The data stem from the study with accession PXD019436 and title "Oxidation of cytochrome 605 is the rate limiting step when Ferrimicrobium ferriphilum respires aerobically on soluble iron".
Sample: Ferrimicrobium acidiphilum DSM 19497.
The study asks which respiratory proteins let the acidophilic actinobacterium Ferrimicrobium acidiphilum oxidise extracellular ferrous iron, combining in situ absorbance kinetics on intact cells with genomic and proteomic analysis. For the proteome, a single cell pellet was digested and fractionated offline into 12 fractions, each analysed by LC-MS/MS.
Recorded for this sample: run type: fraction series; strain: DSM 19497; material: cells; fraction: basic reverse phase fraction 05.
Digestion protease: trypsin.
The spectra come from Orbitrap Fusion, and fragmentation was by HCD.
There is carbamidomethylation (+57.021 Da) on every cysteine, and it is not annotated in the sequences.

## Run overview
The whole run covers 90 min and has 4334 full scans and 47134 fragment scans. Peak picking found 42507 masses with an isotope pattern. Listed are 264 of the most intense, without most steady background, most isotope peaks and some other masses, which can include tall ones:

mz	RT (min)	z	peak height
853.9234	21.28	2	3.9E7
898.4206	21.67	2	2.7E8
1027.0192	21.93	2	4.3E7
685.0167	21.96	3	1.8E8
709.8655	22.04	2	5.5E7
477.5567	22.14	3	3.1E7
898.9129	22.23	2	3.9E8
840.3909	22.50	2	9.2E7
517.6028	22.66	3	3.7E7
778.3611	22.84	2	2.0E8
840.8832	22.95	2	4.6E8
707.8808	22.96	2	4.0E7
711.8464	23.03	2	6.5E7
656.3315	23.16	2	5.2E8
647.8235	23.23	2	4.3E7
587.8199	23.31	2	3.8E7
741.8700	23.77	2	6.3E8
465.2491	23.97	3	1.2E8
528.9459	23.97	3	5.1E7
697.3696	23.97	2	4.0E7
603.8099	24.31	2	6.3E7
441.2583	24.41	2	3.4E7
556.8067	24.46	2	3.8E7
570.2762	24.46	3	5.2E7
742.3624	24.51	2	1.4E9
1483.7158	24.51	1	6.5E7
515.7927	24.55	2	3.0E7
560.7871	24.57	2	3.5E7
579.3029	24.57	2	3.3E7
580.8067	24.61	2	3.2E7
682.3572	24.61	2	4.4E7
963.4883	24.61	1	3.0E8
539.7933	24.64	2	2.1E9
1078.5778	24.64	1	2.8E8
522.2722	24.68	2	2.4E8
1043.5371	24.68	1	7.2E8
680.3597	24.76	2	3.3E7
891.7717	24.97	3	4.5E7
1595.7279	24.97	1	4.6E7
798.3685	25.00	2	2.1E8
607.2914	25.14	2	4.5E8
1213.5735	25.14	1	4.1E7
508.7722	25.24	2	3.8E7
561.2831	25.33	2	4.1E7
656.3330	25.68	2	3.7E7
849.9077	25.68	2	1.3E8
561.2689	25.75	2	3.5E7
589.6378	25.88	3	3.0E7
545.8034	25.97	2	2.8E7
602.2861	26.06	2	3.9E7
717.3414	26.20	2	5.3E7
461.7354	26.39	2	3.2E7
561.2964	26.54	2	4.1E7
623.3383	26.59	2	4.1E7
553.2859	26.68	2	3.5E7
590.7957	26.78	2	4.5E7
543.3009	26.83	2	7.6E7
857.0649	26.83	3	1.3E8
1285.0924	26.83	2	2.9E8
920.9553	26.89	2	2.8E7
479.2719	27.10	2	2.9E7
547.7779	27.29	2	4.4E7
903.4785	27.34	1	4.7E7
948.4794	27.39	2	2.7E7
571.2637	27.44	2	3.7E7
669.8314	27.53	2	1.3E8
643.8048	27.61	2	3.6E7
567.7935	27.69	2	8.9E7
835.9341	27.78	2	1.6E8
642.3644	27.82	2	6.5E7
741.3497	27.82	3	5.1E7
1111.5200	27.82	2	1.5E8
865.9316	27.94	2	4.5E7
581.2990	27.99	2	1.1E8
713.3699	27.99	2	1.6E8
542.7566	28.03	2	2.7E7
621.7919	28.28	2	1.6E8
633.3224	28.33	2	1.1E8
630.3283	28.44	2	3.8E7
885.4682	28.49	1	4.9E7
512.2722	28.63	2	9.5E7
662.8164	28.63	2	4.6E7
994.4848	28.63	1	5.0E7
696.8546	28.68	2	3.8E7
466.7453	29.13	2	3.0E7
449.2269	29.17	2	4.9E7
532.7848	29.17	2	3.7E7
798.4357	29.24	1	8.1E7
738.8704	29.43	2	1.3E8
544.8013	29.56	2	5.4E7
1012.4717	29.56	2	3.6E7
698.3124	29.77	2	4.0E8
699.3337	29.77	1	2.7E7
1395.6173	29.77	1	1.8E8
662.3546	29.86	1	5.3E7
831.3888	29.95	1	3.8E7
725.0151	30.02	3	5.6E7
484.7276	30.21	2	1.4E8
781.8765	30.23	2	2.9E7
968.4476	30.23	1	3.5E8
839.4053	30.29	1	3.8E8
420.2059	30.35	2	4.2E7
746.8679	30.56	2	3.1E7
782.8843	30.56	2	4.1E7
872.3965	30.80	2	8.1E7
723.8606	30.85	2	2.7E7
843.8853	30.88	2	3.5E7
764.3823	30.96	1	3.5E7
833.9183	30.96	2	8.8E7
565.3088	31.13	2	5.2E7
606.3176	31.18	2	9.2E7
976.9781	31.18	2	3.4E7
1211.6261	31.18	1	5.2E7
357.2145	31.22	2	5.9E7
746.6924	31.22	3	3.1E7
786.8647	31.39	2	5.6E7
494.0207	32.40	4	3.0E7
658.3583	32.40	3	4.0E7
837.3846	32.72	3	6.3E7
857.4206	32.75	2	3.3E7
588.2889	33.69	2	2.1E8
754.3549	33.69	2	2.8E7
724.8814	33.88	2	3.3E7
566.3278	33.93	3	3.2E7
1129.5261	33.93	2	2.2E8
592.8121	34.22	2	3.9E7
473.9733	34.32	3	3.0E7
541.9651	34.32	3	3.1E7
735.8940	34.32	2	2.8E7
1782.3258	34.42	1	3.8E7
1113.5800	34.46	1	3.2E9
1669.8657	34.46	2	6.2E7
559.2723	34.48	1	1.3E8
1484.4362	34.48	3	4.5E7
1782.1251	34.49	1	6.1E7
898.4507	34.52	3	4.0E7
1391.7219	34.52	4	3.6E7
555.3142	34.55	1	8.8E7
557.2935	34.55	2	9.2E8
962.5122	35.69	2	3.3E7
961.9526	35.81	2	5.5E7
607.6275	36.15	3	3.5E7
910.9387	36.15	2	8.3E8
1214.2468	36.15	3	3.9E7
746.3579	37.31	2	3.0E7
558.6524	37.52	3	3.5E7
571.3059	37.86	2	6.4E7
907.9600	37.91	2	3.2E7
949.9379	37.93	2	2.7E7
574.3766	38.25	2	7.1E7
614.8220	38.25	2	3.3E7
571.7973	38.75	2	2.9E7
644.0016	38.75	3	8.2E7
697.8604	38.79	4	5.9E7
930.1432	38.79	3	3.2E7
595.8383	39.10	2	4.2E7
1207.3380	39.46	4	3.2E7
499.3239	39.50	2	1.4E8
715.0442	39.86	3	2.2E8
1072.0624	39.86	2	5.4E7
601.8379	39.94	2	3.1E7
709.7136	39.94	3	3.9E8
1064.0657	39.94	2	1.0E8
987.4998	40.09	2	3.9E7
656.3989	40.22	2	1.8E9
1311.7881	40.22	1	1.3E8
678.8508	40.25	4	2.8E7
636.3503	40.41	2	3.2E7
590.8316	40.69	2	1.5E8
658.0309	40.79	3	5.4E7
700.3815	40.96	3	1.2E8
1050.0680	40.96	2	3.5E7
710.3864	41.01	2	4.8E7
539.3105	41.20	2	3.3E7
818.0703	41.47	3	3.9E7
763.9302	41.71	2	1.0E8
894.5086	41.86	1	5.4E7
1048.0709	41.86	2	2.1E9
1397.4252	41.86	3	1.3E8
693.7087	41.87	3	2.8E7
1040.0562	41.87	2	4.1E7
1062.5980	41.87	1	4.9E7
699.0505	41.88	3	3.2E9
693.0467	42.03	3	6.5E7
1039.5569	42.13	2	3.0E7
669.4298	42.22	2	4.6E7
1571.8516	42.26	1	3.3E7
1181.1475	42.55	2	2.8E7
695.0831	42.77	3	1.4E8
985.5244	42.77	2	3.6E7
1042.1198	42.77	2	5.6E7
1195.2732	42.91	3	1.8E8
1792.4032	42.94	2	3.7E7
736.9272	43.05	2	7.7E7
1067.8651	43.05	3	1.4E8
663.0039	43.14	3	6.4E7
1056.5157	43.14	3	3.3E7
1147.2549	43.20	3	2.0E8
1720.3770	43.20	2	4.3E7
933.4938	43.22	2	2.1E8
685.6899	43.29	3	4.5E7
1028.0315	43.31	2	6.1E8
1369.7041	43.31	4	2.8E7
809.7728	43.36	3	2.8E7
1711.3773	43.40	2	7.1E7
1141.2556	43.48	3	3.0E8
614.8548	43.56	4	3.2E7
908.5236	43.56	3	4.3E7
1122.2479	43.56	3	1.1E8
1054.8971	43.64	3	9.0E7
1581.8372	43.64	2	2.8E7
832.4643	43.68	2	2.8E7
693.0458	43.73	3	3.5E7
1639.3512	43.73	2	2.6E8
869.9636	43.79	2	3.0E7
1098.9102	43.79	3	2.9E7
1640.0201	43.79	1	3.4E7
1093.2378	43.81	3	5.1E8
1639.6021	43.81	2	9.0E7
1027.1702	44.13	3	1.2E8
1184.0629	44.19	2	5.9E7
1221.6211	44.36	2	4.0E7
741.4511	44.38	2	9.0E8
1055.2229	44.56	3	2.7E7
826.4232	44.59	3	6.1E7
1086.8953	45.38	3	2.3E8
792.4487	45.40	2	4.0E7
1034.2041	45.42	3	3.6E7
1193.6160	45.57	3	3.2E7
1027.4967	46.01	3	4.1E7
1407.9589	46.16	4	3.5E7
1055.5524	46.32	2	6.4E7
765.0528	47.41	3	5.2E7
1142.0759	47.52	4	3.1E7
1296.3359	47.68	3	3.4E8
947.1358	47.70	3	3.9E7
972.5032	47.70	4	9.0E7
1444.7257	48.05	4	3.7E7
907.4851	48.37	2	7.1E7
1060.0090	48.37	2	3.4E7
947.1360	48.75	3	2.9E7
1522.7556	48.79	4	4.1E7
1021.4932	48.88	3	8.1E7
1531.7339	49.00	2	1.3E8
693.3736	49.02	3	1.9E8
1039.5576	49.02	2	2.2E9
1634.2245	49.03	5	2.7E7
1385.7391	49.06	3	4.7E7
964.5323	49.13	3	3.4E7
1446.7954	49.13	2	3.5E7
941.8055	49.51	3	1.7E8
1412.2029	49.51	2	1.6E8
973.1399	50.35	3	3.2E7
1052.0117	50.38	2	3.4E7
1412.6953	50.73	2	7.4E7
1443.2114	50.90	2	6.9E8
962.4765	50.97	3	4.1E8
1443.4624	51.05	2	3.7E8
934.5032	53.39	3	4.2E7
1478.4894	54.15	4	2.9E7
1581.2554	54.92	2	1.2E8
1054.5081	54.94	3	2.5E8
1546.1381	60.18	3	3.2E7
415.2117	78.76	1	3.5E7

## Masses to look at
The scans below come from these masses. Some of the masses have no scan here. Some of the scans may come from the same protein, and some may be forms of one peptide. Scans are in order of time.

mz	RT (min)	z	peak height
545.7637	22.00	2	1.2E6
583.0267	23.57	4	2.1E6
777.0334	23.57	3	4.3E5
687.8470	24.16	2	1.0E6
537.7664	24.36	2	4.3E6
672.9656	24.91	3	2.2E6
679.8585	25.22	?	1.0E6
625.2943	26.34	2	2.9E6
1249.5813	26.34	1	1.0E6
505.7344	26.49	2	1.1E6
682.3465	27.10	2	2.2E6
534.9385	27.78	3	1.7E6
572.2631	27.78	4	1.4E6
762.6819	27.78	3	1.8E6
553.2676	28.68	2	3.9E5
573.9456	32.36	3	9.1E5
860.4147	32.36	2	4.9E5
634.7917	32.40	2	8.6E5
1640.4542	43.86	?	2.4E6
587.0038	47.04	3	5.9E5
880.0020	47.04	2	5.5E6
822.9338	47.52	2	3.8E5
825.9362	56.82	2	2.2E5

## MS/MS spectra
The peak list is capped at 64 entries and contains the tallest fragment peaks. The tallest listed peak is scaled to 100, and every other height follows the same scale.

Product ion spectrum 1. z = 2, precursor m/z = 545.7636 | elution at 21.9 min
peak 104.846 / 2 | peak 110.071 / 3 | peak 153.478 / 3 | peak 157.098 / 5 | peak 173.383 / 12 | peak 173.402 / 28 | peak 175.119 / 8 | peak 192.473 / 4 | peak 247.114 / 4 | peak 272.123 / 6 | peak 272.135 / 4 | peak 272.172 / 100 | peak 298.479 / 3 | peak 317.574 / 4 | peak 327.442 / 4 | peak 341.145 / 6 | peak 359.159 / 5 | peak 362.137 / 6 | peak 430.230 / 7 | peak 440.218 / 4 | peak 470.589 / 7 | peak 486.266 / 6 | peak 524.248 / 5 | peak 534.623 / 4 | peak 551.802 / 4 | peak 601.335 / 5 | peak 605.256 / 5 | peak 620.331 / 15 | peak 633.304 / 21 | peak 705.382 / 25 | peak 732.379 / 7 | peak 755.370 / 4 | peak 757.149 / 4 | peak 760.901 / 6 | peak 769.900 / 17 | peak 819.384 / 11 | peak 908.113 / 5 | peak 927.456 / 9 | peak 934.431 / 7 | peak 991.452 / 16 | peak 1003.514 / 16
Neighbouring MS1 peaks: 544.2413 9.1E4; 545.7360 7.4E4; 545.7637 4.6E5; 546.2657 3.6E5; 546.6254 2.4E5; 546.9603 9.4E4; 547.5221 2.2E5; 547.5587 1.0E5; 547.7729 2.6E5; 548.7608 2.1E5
Peptide: VGDSVM(ox)VDPR
Confidence: 99%
Peak annotations: 175.119 [y1], 272.172 [y2], 486.266 [y4], 633.304 [y5], 732.379 [y6], 934.431 [y8], 991.452 [y9], 157.098 [b2], 272.123 [b3], 359.159 [b4], 605.256 [b6], 927.456 [y9-CH4SO], 341.145 [b4-H2O], 440.218 [b5-H2O], 362.137 [int(M(ox)VD)]

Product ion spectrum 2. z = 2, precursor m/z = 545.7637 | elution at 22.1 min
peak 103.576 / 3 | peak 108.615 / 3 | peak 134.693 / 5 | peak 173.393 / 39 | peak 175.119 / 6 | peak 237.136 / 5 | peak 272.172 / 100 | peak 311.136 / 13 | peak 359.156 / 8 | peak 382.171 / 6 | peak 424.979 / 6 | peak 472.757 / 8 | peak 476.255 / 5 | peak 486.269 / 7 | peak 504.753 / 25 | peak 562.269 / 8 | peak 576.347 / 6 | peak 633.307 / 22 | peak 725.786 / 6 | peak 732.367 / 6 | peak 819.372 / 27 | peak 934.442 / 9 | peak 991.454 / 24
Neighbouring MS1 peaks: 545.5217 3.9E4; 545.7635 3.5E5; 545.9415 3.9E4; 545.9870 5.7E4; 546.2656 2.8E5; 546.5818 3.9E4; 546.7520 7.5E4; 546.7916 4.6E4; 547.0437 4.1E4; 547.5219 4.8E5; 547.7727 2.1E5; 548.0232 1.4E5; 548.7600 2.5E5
The same precursor as scan 1 and at about the same time. Shared peaks include that scan's b4, y1, y2, y4, y5, y6, y8 and y9.
Peptide: VGDSVM(ox)VDPR
Confidence: 99%
Peak annotations: 175.119 [y1], 272.172 [y2], 486.269 [y4], 633.307 [y5], 732.367 [y6], 934.442 [y8], 991.454 [y9], 359.156 [b4]

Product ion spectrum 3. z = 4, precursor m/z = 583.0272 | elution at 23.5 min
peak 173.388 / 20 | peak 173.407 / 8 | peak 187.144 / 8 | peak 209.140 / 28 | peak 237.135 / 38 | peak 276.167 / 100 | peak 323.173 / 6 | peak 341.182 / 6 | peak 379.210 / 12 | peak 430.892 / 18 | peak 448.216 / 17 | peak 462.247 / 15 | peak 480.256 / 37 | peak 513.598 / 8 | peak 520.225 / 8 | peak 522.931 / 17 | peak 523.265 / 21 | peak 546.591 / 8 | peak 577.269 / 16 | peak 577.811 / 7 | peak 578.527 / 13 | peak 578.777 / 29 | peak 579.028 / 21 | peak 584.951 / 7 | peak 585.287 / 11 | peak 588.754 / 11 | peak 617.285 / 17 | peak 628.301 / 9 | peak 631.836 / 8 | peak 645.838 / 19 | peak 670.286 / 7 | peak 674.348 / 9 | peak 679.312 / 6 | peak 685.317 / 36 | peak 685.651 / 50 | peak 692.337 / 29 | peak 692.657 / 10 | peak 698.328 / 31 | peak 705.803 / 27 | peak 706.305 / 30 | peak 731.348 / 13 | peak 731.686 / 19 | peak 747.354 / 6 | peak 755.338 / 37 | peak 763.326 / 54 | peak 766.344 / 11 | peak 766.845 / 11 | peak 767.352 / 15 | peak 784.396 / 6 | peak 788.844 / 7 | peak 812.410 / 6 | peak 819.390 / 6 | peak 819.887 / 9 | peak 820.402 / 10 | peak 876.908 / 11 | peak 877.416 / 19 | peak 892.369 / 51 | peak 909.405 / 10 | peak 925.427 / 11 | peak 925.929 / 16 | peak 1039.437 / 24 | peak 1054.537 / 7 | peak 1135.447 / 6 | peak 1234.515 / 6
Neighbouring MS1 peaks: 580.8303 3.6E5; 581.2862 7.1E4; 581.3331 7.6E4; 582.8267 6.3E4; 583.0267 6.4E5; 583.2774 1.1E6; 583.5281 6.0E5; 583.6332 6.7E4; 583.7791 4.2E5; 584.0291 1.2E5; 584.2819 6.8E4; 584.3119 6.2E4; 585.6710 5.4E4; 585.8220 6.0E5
Peptide: HVAATPDKVAYHFEGEEGDTR
Confidence: 99%
Peak annotations: 276.167 [y2], 448.216 [y4], 706.305 [y6], 763.326 [y7], 892.369 [y8], 1039.437 [y9], 520.225 [y9^2], 588.754 [y10^2], 670.286 [y11^2], 705.803 [y12^2], 755.338 [y13^2], 819.390 [y14^2], 546.591 [y14^3], 925.427 [y16^2], 617.285 [y16^3], 698.328 [y19^3], 731.348 [y20^3], 237.135 [b2], 379.210 [b4], 480.256 [b5], 692.337 [b7], 645.838 [b12^2], 430.892 [b12^3], 522.931 [b14^3], 812.410 [b15^2], 584.951 [b16^3], 685.317 [b19^3], 462.247 [b5-H2O], 209.140 [a2], 578.527 [prec-H2O^4], 578.777 [prec-NH3^4], 341.182 [int(PDK)], 523.265 [b14^3 isotope], 579.028 [prec-NH3^4 isotope], 585.287 [b16^3 isotope], 685.651 [b19^3 isotope], 731.686 [y20^3 isotope], 819.887 [y14^2 isotope], 925.929 [y16^2 isotope]

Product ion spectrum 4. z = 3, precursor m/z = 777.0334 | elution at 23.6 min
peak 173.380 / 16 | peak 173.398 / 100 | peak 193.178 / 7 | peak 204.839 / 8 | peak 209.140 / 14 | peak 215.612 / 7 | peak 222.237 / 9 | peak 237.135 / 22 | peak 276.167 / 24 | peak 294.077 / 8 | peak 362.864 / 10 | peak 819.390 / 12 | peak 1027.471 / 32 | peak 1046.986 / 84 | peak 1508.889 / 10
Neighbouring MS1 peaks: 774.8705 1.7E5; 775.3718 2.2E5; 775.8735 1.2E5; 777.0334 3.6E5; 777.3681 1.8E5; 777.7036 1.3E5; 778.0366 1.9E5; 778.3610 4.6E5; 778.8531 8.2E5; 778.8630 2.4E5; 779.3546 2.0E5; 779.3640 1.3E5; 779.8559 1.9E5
The same neutral mass as scan 3, in a different charge state and at about the same time. Recurring here: that scan's b2, y2 and y14^2.
Peptide: HVAATPDKVAYHFEGEEGDTR
Confidence: 60%
Could also be: another sequence or form (confidence 40%)
Peak annotations: 276.167 [y2], 819.390 [y14^2], 1046.986 [y19^2], 237.135 [b2], 1027.471 [b19^2], 209.140 [a2]

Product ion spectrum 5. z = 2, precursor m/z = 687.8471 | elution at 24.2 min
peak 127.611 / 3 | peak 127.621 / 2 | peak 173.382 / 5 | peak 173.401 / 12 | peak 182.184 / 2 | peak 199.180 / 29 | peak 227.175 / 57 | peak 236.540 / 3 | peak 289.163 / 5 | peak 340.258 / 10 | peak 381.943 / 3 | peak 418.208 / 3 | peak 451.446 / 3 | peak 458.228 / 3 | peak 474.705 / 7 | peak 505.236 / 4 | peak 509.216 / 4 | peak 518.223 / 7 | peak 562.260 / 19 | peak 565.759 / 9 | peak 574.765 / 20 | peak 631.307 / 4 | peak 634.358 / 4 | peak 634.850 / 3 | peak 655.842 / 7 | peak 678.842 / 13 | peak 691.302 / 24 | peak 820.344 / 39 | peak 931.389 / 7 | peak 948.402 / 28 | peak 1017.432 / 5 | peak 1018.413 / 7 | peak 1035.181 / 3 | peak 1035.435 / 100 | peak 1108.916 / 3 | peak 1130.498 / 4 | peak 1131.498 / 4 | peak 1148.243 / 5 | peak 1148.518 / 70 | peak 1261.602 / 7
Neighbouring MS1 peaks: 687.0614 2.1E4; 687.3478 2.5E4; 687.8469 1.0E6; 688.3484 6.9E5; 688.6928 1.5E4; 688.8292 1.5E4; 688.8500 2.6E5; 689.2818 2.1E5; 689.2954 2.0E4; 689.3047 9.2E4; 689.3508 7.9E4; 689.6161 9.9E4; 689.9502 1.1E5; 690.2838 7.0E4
Peptide: ILLSQEEGSEGGR
Confidence: 99%
Peak annotations: 289.163 [y3], 418.208 [y4], 505.236 [y5], 562.260 [y6], 691.302 [y7], 820.344 [y8], 948.402 [y9], 474.705 [y9^2], 1035.435 [y10], 518.223 [y10^2], 1148.518 [y11], 574.765 [y11^2], 1261.602 [y12], 631.307 [y12^2], 227.175 [b2], 340.258 [b3], 1017.432 [y10-H2O], 1018.413 [y10-NH3], 509.216 [y10-H2O^2], 1130.498 [y11-H2O], 1131.498 [y11-NH3], 565.759 [y11-H2O^2], 199.180 [a2], 678.842 [prec-H2O^2], 458.228 [int(LSQE)]

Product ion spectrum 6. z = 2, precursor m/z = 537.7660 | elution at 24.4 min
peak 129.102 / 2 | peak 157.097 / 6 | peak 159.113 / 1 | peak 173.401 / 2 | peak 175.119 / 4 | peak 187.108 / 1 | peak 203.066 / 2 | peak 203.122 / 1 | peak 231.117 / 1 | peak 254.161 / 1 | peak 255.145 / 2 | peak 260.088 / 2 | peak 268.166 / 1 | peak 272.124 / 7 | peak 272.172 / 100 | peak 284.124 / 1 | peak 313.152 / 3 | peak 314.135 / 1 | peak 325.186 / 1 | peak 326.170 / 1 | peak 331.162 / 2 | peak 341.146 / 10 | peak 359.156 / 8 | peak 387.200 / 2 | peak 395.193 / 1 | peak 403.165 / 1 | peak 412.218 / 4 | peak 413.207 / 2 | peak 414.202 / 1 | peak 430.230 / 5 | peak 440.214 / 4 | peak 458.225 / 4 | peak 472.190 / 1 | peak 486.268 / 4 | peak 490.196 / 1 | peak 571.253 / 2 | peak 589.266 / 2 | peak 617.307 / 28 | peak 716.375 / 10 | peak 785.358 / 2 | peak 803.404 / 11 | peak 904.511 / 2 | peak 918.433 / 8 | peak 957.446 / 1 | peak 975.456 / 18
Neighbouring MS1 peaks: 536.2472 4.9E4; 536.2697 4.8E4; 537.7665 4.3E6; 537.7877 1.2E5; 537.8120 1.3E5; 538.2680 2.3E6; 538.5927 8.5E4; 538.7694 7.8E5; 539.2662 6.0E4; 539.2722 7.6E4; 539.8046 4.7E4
Against scan 1, this peptide measures about 16.00 Da lighter. Recurring here: scan 1's b2, b3, b4, y1, y2 and y4. Shifted by that mass: that scan's b6 to 589.266, y5 to 617.307, y6 to 716.375, y8 to 918.433, y9 to 975.456.
Peptide: VGDSVMVDPR
Confidence: 99%
Peak annotations: 175.119 [y1], 272.172 [y2], 387.200 [y3], 486.268 [y4], 617.307 [y5], 716.375 [y6], 803.404 [y7], 918.433 [y8], 975.456 [y9], 157.097 [b2], 272.124 [b3], 359.156 [b4], 458.225 [b5], 589.266 [b6], 254.161 [y2-H2O], 255.145 [y2-NH3], 957.446 [y9-H2O], 341.146 [b4-H2O], 440.214 [b5-H2O], 571.253 [b6-H2O], 129.102 [a2], 331.162 [a4], 430.230 [a5], 159.113 [int(SV-CO)], 187.108 [int(SV)], 203.066 [int(DS)], 203.122 [int(VM-CO)], 231.117 [int(VM)], 260.088 [int(GDS)]

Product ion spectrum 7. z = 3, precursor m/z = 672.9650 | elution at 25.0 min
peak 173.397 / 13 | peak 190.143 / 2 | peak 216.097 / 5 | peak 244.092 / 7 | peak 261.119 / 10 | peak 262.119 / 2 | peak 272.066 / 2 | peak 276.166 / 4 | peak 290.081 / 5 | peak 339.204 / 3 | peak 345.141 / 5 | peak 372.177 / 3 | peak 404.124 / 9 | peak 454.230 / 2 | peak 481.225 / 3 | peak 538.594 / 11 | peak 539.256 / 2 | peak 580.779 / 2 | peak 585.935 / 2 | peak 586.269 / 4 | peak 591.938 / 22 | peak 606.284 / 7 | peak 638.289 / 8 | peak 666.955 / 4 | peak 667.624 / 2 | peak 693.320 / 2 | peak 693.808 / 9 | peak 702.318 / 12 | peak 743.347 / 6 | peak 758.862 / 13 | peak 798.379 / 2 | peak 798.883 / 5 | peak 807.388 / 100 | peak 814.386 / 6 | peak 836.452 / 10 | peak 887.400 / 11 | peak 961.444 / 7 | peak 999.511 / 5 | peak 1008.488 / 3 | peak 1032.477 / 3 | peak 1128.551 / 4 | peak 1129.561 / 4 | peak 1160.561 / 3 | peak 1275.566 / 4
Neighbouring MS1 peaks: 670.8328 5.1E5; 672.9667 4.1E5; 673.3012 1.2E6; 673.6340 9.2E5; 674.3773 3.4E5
Peptide: GGECPLQDQAFAHGSGETR
Confidence: 99%
Peak annotations: 276.166 [y2], 606.284 [y6], 743.347 [y7], 372.177 [y7^2], 814.386 [y8], 961.444 [y9], 481.225 [y9^2], 1032.477 [y10], 1160.561 [y11], 580.779 [y11^2], 1275.566 [y12], 638.289 [y12^2], 702.318 [y13^2], 758.862 [y14^2], 807.388 [y15^2], 887.400 [y16^2], 591.938 [y16^3], 244.092 [b3], 404.124 [b4], 693.320 [y13-H2O^2], 693.808 [y13-NH3^2], 798.379 [y15-H2O^2], 798.883 [y15-NH3^2], 216.097 [a3], 666.955 [prec-H2O^3], 290.081 [int(EC)], 339.204 [int(PLQ)], 454.230 [int(PLQD)]

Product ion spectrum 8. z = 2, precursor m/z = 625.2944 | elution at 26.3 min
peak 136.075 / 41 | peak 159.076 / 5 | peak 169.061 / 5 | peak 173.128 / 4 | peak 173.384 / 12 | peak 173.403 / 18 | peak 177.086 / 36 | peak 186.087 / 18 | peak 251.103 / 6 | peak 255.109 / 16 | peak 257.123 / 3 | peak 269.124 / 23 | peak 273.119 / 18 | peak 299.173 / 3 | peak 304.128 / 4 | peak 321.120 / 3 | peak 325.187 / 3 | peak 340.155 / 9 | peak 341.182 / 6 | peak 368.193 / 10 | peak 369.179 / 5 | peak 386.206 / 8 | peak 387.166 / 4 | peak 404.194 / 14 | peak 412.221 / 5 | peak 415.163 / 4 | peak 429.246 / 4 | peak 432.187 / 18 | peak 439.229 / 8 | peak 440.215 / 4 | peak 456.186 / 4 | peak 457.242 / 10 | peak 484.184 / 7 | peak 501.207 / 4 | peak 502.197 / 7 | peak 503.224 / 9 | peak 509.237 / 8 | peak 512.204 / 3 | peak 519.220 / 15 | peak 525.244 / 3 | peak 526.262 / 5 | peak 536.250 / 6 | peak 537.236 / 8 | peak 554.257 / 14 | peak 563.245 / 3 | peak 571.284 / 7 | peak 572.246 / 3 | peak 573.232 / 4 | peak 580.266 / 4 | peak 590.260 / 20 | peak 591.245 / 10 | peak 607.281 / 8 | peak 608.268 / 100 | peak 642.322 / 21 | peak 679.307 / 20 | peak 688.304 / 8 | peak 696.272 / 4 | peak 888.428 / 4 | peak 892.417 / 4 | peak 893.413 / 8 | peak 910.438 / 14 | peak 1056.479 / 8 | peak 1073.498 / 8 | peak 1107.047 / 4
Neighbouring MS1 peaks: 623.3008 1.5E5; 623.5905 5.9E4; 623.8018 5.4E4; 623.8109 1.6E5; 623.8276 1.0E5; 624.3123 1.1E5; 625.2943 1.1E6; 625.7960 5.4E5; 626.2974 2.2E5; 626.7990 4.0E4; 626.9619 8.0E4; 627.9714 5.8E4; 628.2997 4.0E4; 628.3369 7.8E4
Peptide: ANSLANAPGNYSA
Confidence: 99%
Peak annotations: 177.086 [y2], 340.155 [y3], 608.268 [y6], 679.307 [y7], 186.087 [b2], 273.119 [b3], 386.206 [b4], 457.242 [b5], 571.284 [b6], 642.322 [b7], 910.438 [b10], 1073.498 [b11], 159.076 [y2-H2O], 590.260 [y6-H2O], 591.245 [y6-NH3], 169.061 [b2-NH3], 255.109 [b3-H2O], 368.193 [b4-H2O], 369.179 [b4-NH3], 439.229 [b5-H2O], 440.215 [b5-NH3], 554.257 [b6-NH3], 892.417 [b10-H2O], 893.413 [b10-NH3], 1056.479 [b11-NH3], 429.246 [a5], 251.103 [int(YS)], 257.123 [int(ANA)], 269.124 [int(PGN)], 299.173 [int(LAN)], 432.187 [int(PGNY)], 519.220 [int(PGNYS)], 136.075 [imm(Y)]

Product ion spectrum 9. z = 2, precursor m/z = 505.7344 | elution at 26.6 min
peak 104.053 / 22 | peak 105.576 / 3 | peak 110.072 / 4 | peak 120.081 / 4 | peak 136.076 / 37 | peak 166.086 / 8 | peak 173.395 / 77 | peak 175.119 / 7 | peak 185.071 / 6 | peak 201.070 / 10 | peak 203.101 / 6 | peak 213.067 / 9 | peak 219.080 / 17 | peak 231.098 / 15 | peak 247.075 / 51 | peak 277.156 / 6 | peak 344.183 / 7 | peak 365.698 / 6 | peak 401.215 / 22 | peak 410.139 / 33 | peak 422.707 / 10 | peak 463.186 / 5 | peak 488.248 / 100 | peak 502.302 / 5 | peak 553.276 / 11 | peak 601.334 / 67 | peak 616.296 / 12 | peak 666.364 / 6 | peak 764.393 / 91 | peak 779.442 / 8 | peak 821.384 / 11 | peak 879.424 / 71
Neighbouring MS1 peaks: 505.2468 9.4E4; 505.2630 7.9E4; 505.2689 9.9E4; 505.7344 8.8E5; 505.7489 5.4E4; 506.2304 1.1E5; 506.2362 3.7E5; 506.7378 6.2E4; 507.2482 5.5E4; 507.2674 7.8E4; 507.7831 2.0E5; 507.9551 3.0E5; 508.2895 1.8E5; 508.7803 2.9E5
Peptide: MDYLSPER
Confidence: 99%
Peak annotations: 175.119 [y1], 401.215 [y3], 488.248 [y4], 601.334 [y5], 764.393 [y6], 879.424 [y7], 247.075 [b2], 410.139 [b3], 219.080 [a2], 277.156 [int(YL)], 104.053 [imm(M)], 136.076 [imm(Y)]

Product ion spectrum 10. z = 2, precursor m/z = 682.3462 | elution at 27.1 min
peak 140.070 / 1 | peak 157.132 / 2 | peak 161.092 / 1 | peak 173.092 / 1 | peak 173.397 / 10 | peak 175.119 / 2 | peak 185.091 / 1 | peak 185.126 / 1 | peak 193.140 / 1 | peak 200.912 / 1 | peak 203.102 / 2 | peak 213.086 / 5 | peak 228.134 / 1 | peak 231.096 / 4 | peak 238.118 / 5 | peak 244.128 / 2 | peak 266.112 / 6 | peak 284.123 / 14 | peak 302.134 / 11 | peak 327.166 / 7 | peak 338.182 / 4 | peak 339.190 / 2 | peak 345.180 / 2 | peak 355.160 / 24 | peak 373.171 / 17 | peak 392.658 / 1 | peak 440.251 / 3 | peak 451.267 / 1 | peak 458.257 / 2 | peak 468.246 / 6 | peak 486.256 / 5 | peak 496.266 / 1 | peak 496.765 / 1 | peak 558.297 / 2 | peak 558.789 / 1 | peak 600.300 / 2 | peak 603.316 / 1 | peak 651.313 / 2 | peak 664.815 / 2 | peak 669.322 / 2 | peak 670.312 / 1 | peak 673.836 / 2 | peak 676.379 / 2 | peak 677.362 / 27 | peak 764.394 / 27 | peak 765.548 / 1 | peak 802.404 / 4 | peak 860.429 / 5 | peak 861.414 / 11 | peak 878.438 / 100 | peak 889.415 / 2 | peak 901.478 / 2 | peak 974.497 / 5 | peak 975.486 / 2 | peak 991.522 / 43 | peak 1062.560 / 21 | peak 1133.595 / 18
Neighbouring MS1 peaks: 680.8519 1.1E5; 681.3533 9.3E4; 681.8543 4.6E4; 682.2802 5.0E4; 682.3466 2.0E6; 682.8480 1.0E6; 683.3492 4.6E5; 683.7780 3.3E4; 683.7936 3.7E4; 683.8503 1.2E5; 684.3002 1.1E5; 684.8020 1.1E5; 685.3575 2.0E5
Peptide: ETAAINSPQ(deam)IYR
Confidence: 95%
Peak annotations: 175.119 [y1], 338.182 [y2], 451.267 [y3], 677.362 [y5], 764.394 [y6], 878.438 [y7], 991.522 [y8], 496.266 [y8^2], 1062.560 [y9], 1133.595 [y10], 231.096 [b2], 302.134 [b3], 373.171 [b4], 486.256 [b5], 600.300 [b6], 860.429 [y7-H2O], 861.414 [y7-NH3], 974.497 [y8-NH3], 558.297 [y10-H2O^2], 558.789 [y10-NH3^2], 213.086 [b2-H2O], 284.123 [b3-H2O], 355.160 [b4-H2O], 468.246 [b5-H2O], 669.322 [b7-H2O], 203.102 [a2], 345.180 [a4], 673.836 [prec-NH3^2], 173.092 [int(TA)], 185.091 [int(SP)], 228.134 [int(IN)], 244.128 [int(TAA)], 496.765 [y8^2 isotope]

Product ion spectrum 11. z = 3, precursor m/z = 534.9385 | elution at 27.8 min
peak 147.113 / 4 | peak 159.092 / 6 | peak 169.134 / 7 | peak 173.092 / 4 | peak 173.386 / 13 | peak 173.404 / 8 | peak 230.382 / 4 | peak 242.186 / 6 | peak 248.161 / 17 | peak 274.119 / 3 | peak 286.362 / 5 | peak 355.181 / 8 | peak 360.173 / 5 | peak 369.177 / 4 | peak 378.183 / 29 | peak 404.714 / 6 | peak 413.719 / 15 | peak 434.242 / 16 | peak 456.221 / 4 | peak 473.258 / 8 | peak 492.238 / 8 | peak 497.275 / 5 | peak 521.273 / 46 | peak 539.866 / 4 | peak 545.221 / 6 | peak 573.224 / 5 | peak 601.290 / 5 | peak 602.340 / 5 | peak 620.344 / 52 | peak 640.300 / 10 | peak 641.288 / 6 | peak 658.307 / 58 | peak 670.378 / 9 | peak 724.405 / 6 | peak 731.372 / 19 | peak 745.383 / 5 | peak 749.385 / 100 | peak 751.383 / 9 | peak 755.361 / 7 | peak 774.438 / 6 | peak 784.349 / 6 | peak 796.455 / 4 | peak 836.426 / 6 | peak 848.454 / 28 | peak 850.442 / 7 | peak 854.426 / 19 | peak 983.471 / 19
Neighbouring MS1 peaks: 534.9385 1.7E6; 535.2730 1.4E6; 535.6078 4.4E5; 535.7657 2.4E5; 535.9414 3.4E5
Peptide: LKDQ(deam)DGPVEVSWTK
Confidence: 95%
Peak annotations: 147.113 [y1], 248.161 [y2], 434.242 [y3], 521.273 [y4], 620.344 [y5], 749.385 [y6], 848.454 [y7], 473.258 [y8^2], 242.186 [b2], 601.290 [b5], 658.307 [b6], 755.361 [b7], 378.183 [b7^2], 854.426 [b8], 983.471 [b9], 492.238 [b9^2], 731.372 [y6-H2O], 640.300 [b6-H2O], 369.177 [b7-H2O^2], 836.426 [b8-H2O], 274.119 [int(SW)], 159.092 [imm(W)]

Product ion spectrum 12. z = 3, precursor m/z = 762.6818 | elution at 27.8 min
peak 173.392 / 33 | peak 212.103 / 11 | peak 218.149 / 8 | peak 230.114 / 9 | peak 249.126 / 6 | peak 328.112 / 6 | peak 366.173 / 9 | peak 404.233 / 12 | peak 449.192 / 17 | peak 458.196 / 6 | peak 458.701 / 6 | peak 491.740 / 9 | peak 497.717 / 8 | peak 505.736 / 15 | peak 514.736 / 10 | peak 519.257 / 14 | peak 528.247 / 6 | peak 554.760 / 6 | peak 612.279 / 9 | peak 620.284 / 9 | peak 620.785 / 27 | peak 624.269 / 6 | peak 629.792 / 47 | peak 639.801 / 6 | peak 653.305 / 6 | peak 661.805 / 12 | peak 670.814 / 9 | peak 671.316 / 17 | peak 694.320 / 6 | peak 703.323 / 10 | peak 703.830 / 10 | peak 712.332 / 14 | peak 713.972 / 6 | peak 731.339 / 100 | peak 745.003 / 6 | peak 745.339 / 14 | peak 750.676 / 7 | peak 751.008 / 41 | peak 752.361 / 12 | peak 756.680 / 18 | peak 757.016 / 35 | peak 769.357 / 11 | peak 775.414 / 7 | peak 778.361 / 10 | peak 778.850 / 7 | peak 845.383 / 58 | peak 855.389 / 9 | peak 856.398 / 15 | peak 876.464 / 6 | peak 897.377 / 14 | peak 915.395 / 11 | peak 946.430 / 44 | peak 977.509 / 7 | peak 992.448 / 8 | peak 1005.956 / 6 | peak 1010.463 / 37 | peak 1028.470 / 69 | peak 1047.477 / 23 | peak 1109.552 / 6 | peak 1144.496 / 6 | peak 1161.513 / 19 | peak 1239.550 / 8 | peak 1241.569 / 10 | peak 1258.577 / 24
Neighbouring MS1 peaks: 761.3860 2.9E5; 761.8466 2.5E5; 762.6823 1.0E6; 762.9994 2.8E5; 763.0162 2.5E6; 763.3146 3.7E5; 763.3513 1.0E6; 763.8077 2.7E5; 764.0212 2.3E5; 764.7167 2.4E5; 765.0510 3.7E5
Peptide: EFKEHEDLPNTTNPDDWAK
Confidence: 99%
Peak annotations: 218.149 [y2], 404.233 [y3], 519.257 [y4], 731.339 [y6], 366.173 [y6^2], 845.383 [y7], 946.430 [y8], 1047.477 [y9], 1161.513 [y10], 1258.577 [y11], 629.792 [y11^2], 671.316 [b5], 915.395 [b7], 458.196 [b7^2], 1028.470 [b8], 514.736 [b8^2], 1239.550 [b10], 620.284 [b10^2], 670.814 [b11^2], 778.361 [b13^2], 1144.496 [y10-NH3], 620.785 [y11-H2O^2], 653.305 [b5-H2O], 897.377 [b7-H2O], 449.192 [b7-H2O^2], 1010.463 [b8-H2O], 505.736 [b8-H2O^2], 554.760 [b9-NH3^2], 661.805 [b11-H2O^2], 712.332 [b12-H2O^2], 769.357 [b13-H2O^2], 249.126 [a2], 756.680 [prec-H2O^3], 757.016 [prec-NH3^3], 212.103 [int(PN)], 328.112 [int(PDD)], 528.247 [int(PNTTN)], 458.701 [b7^2 isotope]

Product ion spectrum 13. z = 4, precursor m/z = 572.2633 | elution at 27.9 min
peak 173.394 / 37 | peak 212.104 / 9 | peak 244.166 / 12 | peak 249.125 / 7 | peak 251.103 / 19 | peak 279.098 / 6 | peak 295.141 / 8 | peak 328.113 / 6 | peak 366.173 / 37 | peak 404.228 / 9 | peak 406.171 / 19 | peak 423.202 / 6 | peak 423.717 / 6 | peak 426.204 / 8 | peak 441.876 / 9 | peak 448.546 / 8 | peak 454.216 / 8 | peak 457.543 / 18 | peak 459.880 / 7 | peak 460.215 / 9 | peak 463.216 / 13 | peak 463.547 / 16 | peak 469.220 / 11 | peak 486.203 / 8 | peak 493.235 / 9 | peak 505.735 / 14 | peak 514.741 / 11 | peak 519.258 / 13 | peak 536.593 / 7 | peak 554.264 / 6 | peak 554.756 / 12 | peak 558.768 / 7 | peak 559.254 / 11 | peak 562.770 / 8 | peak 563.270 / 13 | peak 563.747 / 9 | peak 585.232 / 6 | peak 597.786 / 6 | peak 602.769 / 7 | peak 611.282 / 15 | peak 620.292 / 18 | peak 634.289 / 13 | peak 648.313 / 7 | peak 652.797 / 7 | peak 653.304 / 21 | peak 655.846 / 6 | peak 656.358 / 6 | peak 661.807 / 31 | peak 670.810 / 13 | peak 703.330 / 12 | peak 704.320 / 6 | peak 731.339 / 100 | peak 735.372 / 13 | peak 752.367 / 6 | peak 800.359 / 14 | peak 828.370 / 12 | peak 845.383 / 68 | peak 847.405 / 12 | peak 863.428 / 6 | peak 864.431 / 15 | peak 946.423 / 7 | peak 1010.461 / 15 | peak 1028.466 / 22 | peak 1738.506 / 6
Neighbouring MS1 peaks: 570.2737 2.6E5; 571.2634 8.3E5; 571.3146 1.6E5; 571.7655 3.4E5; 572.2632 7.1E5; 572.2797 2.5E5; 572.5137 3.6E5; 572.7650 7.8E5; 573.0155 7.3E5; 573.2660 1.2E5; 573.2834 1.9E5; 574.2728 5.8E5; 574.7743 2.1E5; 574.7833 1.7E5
The same neutral mass as scan 12, in a different charge state and at about the same time. The peaks in common include that scan's b10^2, b11^2, y3, y4, y6, y6^2, y7 and y8.
Peptide: EFKEHEDLPNTTNPDDWAK
Confidence: 99%
Peak annotations: 404.228 [y3], 519.258 [y4], 634.289 [y5], 731.339 [y6], 366.173 [y6^2], 845.383 [y7], 946.423 [y8], 800.359 [b6], 1028.466 [b8], 514.741 [b8^2], 563.270 [b9^2], 620.292 [b10^2], 670.810 [b11^2], 653.304 [b5-H2O], 1010.461 [b8-H2O], 505.735 [b8-H2O^2], 554.264 [b9-H2O^2], 554.756 [b9-NH3^2], 611.282 [b10-H2O^2], 661.807 [b11-H2O^2], 249.125 [a2], 212.104 [int(PN)], 328.113 [int(PDD)], 585.232 [int(PDDWA)]

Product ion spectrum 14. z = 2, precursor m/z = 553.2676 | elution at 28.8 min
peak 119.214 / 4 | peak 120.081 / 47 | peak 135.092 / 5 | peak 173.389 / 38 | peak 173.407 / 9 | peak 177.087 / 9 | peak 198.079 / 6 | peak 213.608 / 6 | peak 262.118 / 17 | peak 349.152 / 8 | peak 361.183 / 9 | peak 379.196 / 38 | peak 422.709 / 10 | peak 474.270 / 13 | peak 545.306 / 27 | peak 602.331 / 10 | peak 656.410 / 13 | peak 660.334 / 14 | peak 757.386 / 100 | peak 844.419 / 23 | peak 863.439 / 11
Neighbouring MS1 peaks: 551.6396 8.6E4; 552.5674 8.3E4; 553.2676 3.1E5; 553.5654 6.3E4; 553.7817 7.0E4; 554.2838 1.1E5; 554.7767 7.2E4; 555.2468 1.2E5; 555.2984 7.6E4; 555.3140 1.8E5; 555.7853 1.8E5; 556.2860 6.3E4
Peptide: GGFSPDALADR
Confidence: 99%
Peak annotations: 361.183 [y3], 474.270 [y4], 545.306 [y5], 660.334 [y6], 757.386 [y7], 379.196 [y7^2], 844.419 [y8], 422.709 [y8^2], 262.118 [b3], 349.152 [b4], 120.081 [imm(F)]

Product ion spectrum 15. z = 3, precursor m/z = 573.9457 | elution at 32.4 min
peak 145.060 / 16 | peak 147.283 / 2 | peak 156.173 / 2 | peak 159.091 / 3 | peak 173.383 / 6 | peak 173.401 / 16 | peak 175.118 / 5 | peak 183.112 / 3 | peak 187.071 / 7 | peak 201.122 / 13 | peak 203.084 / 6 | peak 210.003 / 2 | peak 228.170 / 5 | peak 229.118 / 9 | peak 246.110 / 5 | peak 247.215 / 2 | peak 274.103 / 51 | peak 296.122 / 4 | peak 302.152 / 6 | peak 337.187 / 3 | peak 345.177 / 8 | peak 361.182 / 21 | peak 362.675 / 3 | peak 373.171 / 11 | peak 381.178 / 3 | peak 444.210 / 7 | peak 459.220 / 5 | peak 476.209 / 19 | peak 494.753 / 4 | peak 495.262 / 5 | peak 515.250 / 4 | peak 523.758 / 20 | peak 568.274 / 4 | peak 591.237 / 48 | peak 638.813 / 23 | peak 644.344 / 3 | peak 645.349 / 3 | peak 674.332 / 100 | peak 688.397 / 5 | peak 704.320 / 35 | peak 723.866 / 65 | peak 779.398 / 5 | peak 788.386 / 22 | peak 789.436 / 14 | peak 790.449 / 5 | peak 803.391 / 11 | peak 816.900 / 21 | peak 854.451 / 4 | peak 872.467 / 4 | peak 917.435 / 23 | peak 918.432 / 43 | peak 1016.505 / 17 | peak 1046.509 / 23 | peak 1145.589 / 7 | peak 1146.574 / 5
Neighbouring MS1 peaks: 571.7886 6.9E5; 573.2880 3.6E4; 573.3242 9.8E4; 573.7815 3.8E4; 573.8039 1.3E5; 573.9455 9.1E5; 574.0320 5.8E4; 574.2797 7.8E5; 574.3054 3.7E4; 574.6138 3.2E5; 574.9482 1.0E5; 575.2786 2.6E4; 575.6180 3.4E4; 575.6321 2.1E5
Peptide: SGEVAMVKDVLDDGER
Confidence: 99%
Peak annotations: 175.118 [y1], 361.182 [y3], 476.209 [y4], 591.237 [y5], 296.122 [y5^2], 704.320 [y6], 803.391 [y7], 1046.509 [y9], 523.758 [y9^2], 1145.589 [y10], 638.813 [y11^2], 674.332 [y12^2], 723.866 [y13^2], 788.386 [y14^2], 816.900 [y15^2], 145.060 [b2], 274.103 [b3], 373.171 [b4], 444.210 [b5], 917.435 [b9], 459.220 [b9^2], 1016.505 [b10], 515.250 [y9-NH3^2], 246.110 [a3], 345.177 [a4], 568.274 [prec-NH3^3], 187.071 [int(GE)], 201.122 [int(EV-CO)], 203.084 [int(AM)], 228.170 [int(VK)], 229.118 [int(EV)], 302.152 [int(VAM)]

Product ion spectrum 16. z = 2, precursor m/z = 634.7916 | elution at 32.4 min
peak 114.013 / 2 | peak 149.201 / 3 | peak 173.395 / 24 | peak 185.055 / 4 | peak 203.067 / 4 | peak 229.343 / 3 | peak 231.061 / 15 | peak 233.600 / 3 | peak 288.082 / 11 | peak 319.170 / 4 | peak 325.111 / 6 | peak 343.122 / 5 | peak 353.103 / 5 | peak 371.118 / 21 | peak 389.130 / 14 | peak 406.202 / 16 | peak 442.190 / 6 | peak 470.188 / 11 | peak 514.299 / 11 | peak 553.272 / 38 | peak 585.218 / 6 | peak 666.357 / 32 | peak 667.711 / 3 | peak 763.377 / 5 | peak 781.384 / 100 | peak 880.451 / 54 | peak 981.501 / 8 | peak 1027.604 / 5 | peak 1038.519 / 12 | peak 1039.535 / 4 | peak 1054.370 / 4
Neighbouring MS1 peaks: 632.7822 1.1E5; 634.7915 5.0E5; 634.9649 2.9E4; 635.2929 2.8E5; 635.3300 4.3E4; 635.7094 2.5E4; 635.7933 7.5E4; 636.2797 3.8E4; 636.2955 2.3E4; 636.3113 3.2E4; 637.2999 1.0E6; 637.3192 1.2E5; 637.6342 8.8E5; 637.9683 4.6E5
Peptide: DDGTVDIFSSGR
Confidence: 99%
Peak annotations: 319.170 [y3], 406.202 [y4], 553.272 [y5], 666.357 [y6], 781.384 [y7], 880.451 [y8], 981.501 [y9], 1038.519 [y10], 231.061 [b2], 288.082 [b3], 389.130 [b4], 763.377 [y7-H2O], 371.118 [b4-H2O], 470.188 [b5-H2O], 585.218 [b6-H2O], 203.067 [a2]

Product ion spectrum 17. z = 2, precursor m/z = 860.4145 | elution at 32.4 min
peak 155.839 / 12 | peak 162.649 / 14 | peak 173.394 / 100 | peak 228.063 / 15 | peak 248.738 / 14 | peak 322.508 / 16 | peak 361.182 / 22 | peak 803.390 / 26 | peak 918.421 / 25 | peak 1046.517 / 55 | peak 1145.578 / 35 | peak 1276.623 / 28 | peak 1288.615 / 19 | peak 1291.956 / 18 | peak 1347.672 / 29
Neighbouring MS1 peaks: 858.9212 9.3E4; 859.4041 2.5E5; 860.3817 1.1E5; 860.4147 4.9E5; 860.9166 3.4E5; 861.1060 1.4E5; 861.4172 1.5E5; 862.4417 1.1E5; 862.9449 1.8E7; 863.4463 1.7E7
The same neutral mass as scan 15, at another charge and at about the same time. Shared peaks include scan 15's y3, y7, y9 and y10.
Peptide: SGEVAMVKDVLDDGER
Confidence: 90%
Peak annotations: 361.182 [y3], 803.390 [y7], 918.421 [y8], 1046.517 [y9], 1145.578 [y10], 1276.623 [y11], 1347.672 [y12]

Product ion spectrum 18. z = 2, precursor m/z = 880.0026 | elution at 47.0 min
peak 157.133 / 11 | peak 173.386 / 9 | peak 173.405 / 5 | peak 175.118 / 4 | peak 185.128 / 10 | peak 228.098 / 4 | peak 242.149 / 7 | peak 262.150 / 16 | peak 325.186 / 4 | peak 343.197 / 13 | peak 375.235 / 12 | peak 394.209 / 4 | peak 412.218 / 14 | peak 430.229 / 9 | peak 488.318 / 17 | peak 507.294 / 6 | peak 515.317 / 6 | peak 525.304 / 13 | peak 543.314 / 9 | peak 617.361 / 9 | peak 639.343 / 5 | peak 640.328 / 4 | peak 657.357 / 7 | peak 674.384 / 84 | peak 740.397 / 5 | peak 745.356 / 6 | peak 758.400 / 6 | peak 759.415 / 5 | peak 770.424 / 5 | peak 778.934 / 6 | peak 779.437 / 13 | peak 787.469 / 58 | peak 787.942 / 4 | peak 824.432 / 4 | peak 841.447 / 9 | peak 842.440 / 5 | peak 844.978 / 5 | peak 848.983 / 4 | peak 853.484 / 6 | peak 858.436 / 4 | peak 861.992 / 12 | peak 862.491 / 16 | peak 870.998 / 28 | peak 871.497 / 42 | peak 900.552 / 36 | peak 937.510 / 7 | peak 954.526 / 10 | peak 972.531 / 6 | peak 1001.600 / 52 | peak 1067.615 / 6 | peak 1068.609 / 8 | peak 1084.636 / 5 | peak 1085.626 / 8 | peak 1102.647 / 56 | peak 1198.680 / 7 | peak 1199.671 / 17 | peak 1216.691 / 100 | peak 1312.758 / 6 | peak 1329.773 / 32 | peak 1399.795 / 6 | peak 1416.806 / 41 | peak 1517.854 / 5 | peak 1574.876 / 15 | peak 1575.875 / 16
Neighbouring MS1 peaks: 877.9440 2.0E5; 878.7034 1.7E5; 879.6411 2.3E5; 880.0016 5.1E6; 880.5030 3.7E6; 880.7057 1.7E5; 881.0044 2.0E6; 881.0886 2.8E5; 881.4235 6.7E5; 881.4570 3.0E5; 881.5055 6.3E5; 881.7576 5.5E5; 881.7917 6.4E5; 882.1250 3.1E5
Peptide: ALGTSLNTTLLGELLSR
Confidence: 99%
Peak annotations: 175.118 [y1], 262.150 [y2], 375.235 [y3], 488.318 [y4], 617.361 [y5], 674.384 [y6], 787.469 [y7], 900.552 [y8], 1001.600 [y9], 1102.647 [y10], 1216.691 [y11], 1329.773 [y12], 1416.806 [y13], 1517.854 [y14], 1574.876 [y15], 787.942 [y15^2], 185.128 [b2], 242.149 [b3], 343.197 [b4], 430.229 [b5], 543.314 [b6], 657.357 [b7], 758.400 [b8], 972.531 [b10], 1085.626 [b11], 1084.636 [y10-H2O], 1198.680 [y11-H2O], 1199.671 [y11-NH3], 1312.758 [y12-NH3], 778.934 [y15-H2O^2], 325.186 [b4-H2O], 412.218 [b5-H2O], 525.304 [b6-H2O], 639.343 [b7-H2O], 640.328 [b7-NH3], 740.397 [b8-H2O], 841.447 [b9-H2O], 954.526 [b10-H2O], 1067.615 [b11-H2O], 157.133 [a2], 515.317 [a6], 870.998 [prec-H2O^2], 871.497 [prec-NH3^2], 1575.875 [y15 isotope]

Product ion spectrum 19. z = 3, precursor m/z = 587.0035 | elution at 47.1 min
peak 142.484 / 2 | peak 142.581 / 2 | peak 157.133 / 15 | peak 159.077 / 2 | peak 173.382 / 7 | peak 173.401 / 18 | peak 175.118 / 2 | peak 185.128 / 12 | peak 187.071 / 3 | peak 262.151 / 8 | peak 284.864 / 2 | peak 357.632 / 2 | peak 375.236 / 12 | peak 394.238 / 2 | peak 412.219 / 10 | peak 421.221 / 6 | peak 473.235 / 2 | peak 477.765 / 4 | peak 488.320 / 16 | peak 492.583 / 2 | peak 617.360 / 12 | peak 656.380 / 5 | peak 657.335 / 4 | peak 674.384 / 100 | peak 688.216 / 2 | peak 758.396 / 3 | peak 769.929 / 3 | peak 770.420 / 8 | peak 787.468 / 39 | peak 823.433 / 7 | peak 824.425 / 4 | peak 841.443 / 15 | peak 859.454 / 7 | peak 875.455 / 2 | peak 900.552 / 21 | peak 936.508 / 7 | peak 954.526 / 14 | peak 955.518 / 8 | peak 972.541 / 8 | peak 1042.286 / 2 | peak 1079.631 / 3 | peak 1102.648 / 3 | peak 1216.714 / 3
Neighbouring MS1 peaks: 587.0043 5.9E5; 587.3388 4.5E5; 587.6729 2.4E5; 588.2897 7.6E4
The same neutral mass as scan 18, in a different charge state and at about the same time. The peaks in common include scan 18's y2, y3, y4, y5, y6, y7, y8 and y10.
Peptide: ALGTSLNTTLLGELLSR
Confidence: 99%
Peak annotations: 175.118 [y1], 262.151 [y2], 375.236 [y3], 488.320 [y4], 617.360 [y5], 674.384 [y6], 787.468 [y7], 394.238 [y7^2], 900.552 [y8], 1102.648 [y10], 185.128 [b2], 859.454 [b9], 972.541 [b10], 656.380 [y6-H2O], 412.219 [b5-H2O], 841.443 [b9-H2O], 954.526 [b10-H2O], 955.518 [b10-NH3], 157.133 [a2], 159.077 [int(GT)], 187.071 [int(GE)]

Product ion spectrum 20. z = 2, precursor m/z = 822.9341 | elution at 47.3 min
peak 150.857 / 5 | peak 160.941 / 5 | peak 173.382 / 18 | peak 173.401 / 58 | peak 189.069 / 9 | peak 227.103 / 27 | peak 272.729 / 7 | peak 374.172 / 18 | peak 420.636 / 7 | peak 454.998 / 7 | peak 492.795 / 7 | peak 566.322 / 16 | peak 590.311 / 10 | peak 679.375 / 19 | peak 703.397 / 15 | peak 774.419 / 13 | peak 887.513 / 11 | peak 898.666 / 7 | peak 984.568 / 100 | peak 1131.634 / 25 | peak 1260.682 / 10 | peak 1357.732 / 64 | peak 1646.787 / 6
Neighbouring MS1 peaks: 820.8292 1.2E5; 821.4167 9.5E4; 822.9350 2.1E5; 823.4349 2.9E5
Peptide: GMVPEFPIALLACAR
Confidence: 99%
Peak annotations: 590.311 [y5], 703.397 [y6], 774.419 [y7], 887.513 [y8], 984.568 [y9], 492.795 [y9^2], 1131.634 [y10], 566.322 [y10^2], 1260.682 [y11], 1357.732 [y12], 679.375 [y12^2], 189.069 [b2], 227.103 [int(PE)], 374.172 [int(PEF)]

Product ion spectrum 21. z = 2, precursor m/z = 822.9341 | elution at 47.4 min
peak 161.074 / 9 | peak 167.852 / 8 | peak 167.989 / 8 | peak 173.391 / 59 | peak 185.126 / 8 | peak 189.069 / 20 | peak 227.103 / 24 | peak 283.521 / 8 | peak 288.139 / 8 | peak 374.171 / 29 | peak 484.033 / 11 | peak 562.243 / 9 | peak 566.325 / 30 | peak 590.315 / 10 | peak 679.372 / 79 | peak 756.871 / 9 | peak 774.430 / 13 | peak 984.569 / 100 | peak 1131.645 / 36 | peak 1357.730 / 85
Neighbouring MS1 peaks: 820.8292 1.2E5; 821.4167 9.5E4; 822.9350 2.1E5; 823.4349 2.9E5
Same precursor as scan 20 and at about the same time. The peaks in common include scan 20's b2, y5, y7, y9, y10, y10^2, y12 and y12^2.
Peptide: GMVPEFPIALLACAR
Confidence: 90%
Peak annotations: 590.315 [y5], 774.430 [y7], 984.569 [y9], 1131.645 [y10], 566.325 [y10^2], 1357.730 [y12], 679.372 [y12^2], 189.069 [b2], 288.139 [b3], 161.074 [a2], 227.103 [int(PE)], 374.171 [int(PEF)]

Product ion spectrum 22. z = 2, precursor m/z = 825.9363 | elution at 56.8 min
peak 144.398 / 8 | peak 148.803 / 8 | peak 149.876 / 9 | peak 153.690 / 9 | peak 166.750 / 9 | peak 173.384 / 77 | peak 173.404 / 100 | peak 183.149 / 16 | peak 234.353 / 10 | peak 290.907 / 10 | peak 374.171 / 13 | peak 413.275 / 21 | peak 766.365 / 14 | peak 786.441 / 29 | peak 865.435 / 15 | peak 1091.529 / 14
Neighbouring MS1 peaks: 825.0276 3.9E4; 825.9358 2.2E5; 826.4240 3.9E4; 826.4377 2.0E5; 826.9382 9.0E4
Peptide: VAIYMGMVPEFPIAL
Confidence: 90%
Peak annotations: 413.275 [y4], 786.441 [y7], 766.365 [b7], 865.435 [b8], 1091.529 [b10], 374.171 [int(PEF)]

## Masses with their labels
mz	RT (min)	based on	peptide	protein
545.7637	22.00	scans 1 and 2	VGDSVM(ox)VDPR	mpa
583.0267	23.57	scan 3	HVAATPDKVAYHFEGEEGDTR	acsA2
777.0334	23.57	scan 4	HVAATPDKVAYHFEGEEGDTR (uncertain)	acsA2, if the peptide is right
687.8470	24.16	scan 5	ILLSQEEGSEGGR	mpa
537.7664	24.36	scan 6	VGDSVMVDPR	mpa
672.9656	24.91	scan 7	GGECPLQDQAFAHGSGETR	nqo3
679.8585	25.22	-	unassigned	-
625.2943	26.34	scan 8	ANSLANAPGNYSA	pbpA
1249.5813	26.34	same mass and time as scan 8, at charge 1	ANSLANAPGNYSA	pbpA
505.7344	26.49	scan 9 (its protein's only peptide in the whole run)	MDYLSPER	lepA (rests on one peptide)
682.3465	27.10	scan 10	ETAAINSPQ(deam)IYR	acsA2
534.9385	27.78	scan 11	LKDQ(deam)DGPVEVSWTK	nqo3
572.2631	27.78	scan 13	EFKEHEDLPNTTNPDDWAK	mpa
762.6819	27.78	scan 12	EFKEHEDLPNTTNPDDWAK	mpa
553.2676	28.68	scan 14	GGFSPDALADR	acsA2
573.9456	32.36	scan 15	SGEVAMVKDVLDDGER	mpa
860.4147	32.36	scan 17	SGEVAMVKDVLDDGER	mpa
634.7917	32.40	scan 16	DDGTVDIFSSGR	mpa
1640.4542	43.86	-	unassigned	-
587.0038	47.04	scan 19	ALGTSLNTTLLGELLSR	nqo3
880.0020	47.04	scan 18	ALGTSLNTTLLGELLSR	nqo3
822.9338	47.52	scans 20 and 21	GMVPEFPIALLACAR	acsA2
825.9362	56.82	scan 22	VAIYMGMVPEFPIAL	acsA2

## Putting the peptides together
- Scans 1, 2, 5, 6, 12, 13, 15, 16 and 17: 5 peptides of AAA ATPase forming ring-shaped complexes (mpa, A0A0D8FXC0). These scans cover residues 101-112, 150-165, 191-200, 527-545 and 559-571 of its 582 residues.
- Scans 3, 10, 14, 20, 21 and 22: 5 peptides of Acetate--CoA ligase (acsA2, A0A0D8FRT3). These scans cover residues 26-37, 89-109, 138-157 and 167-177 of its 659 residues. Scan 4 may belong here too.
- Scans 7, 11, 18 and 19: 3 peptides of NADH-quinone oxidoreductase (nqo3, A0A0D8FYQ4). These scans cover residues 110-128, 286-299 and 459-475 of its 838 residues.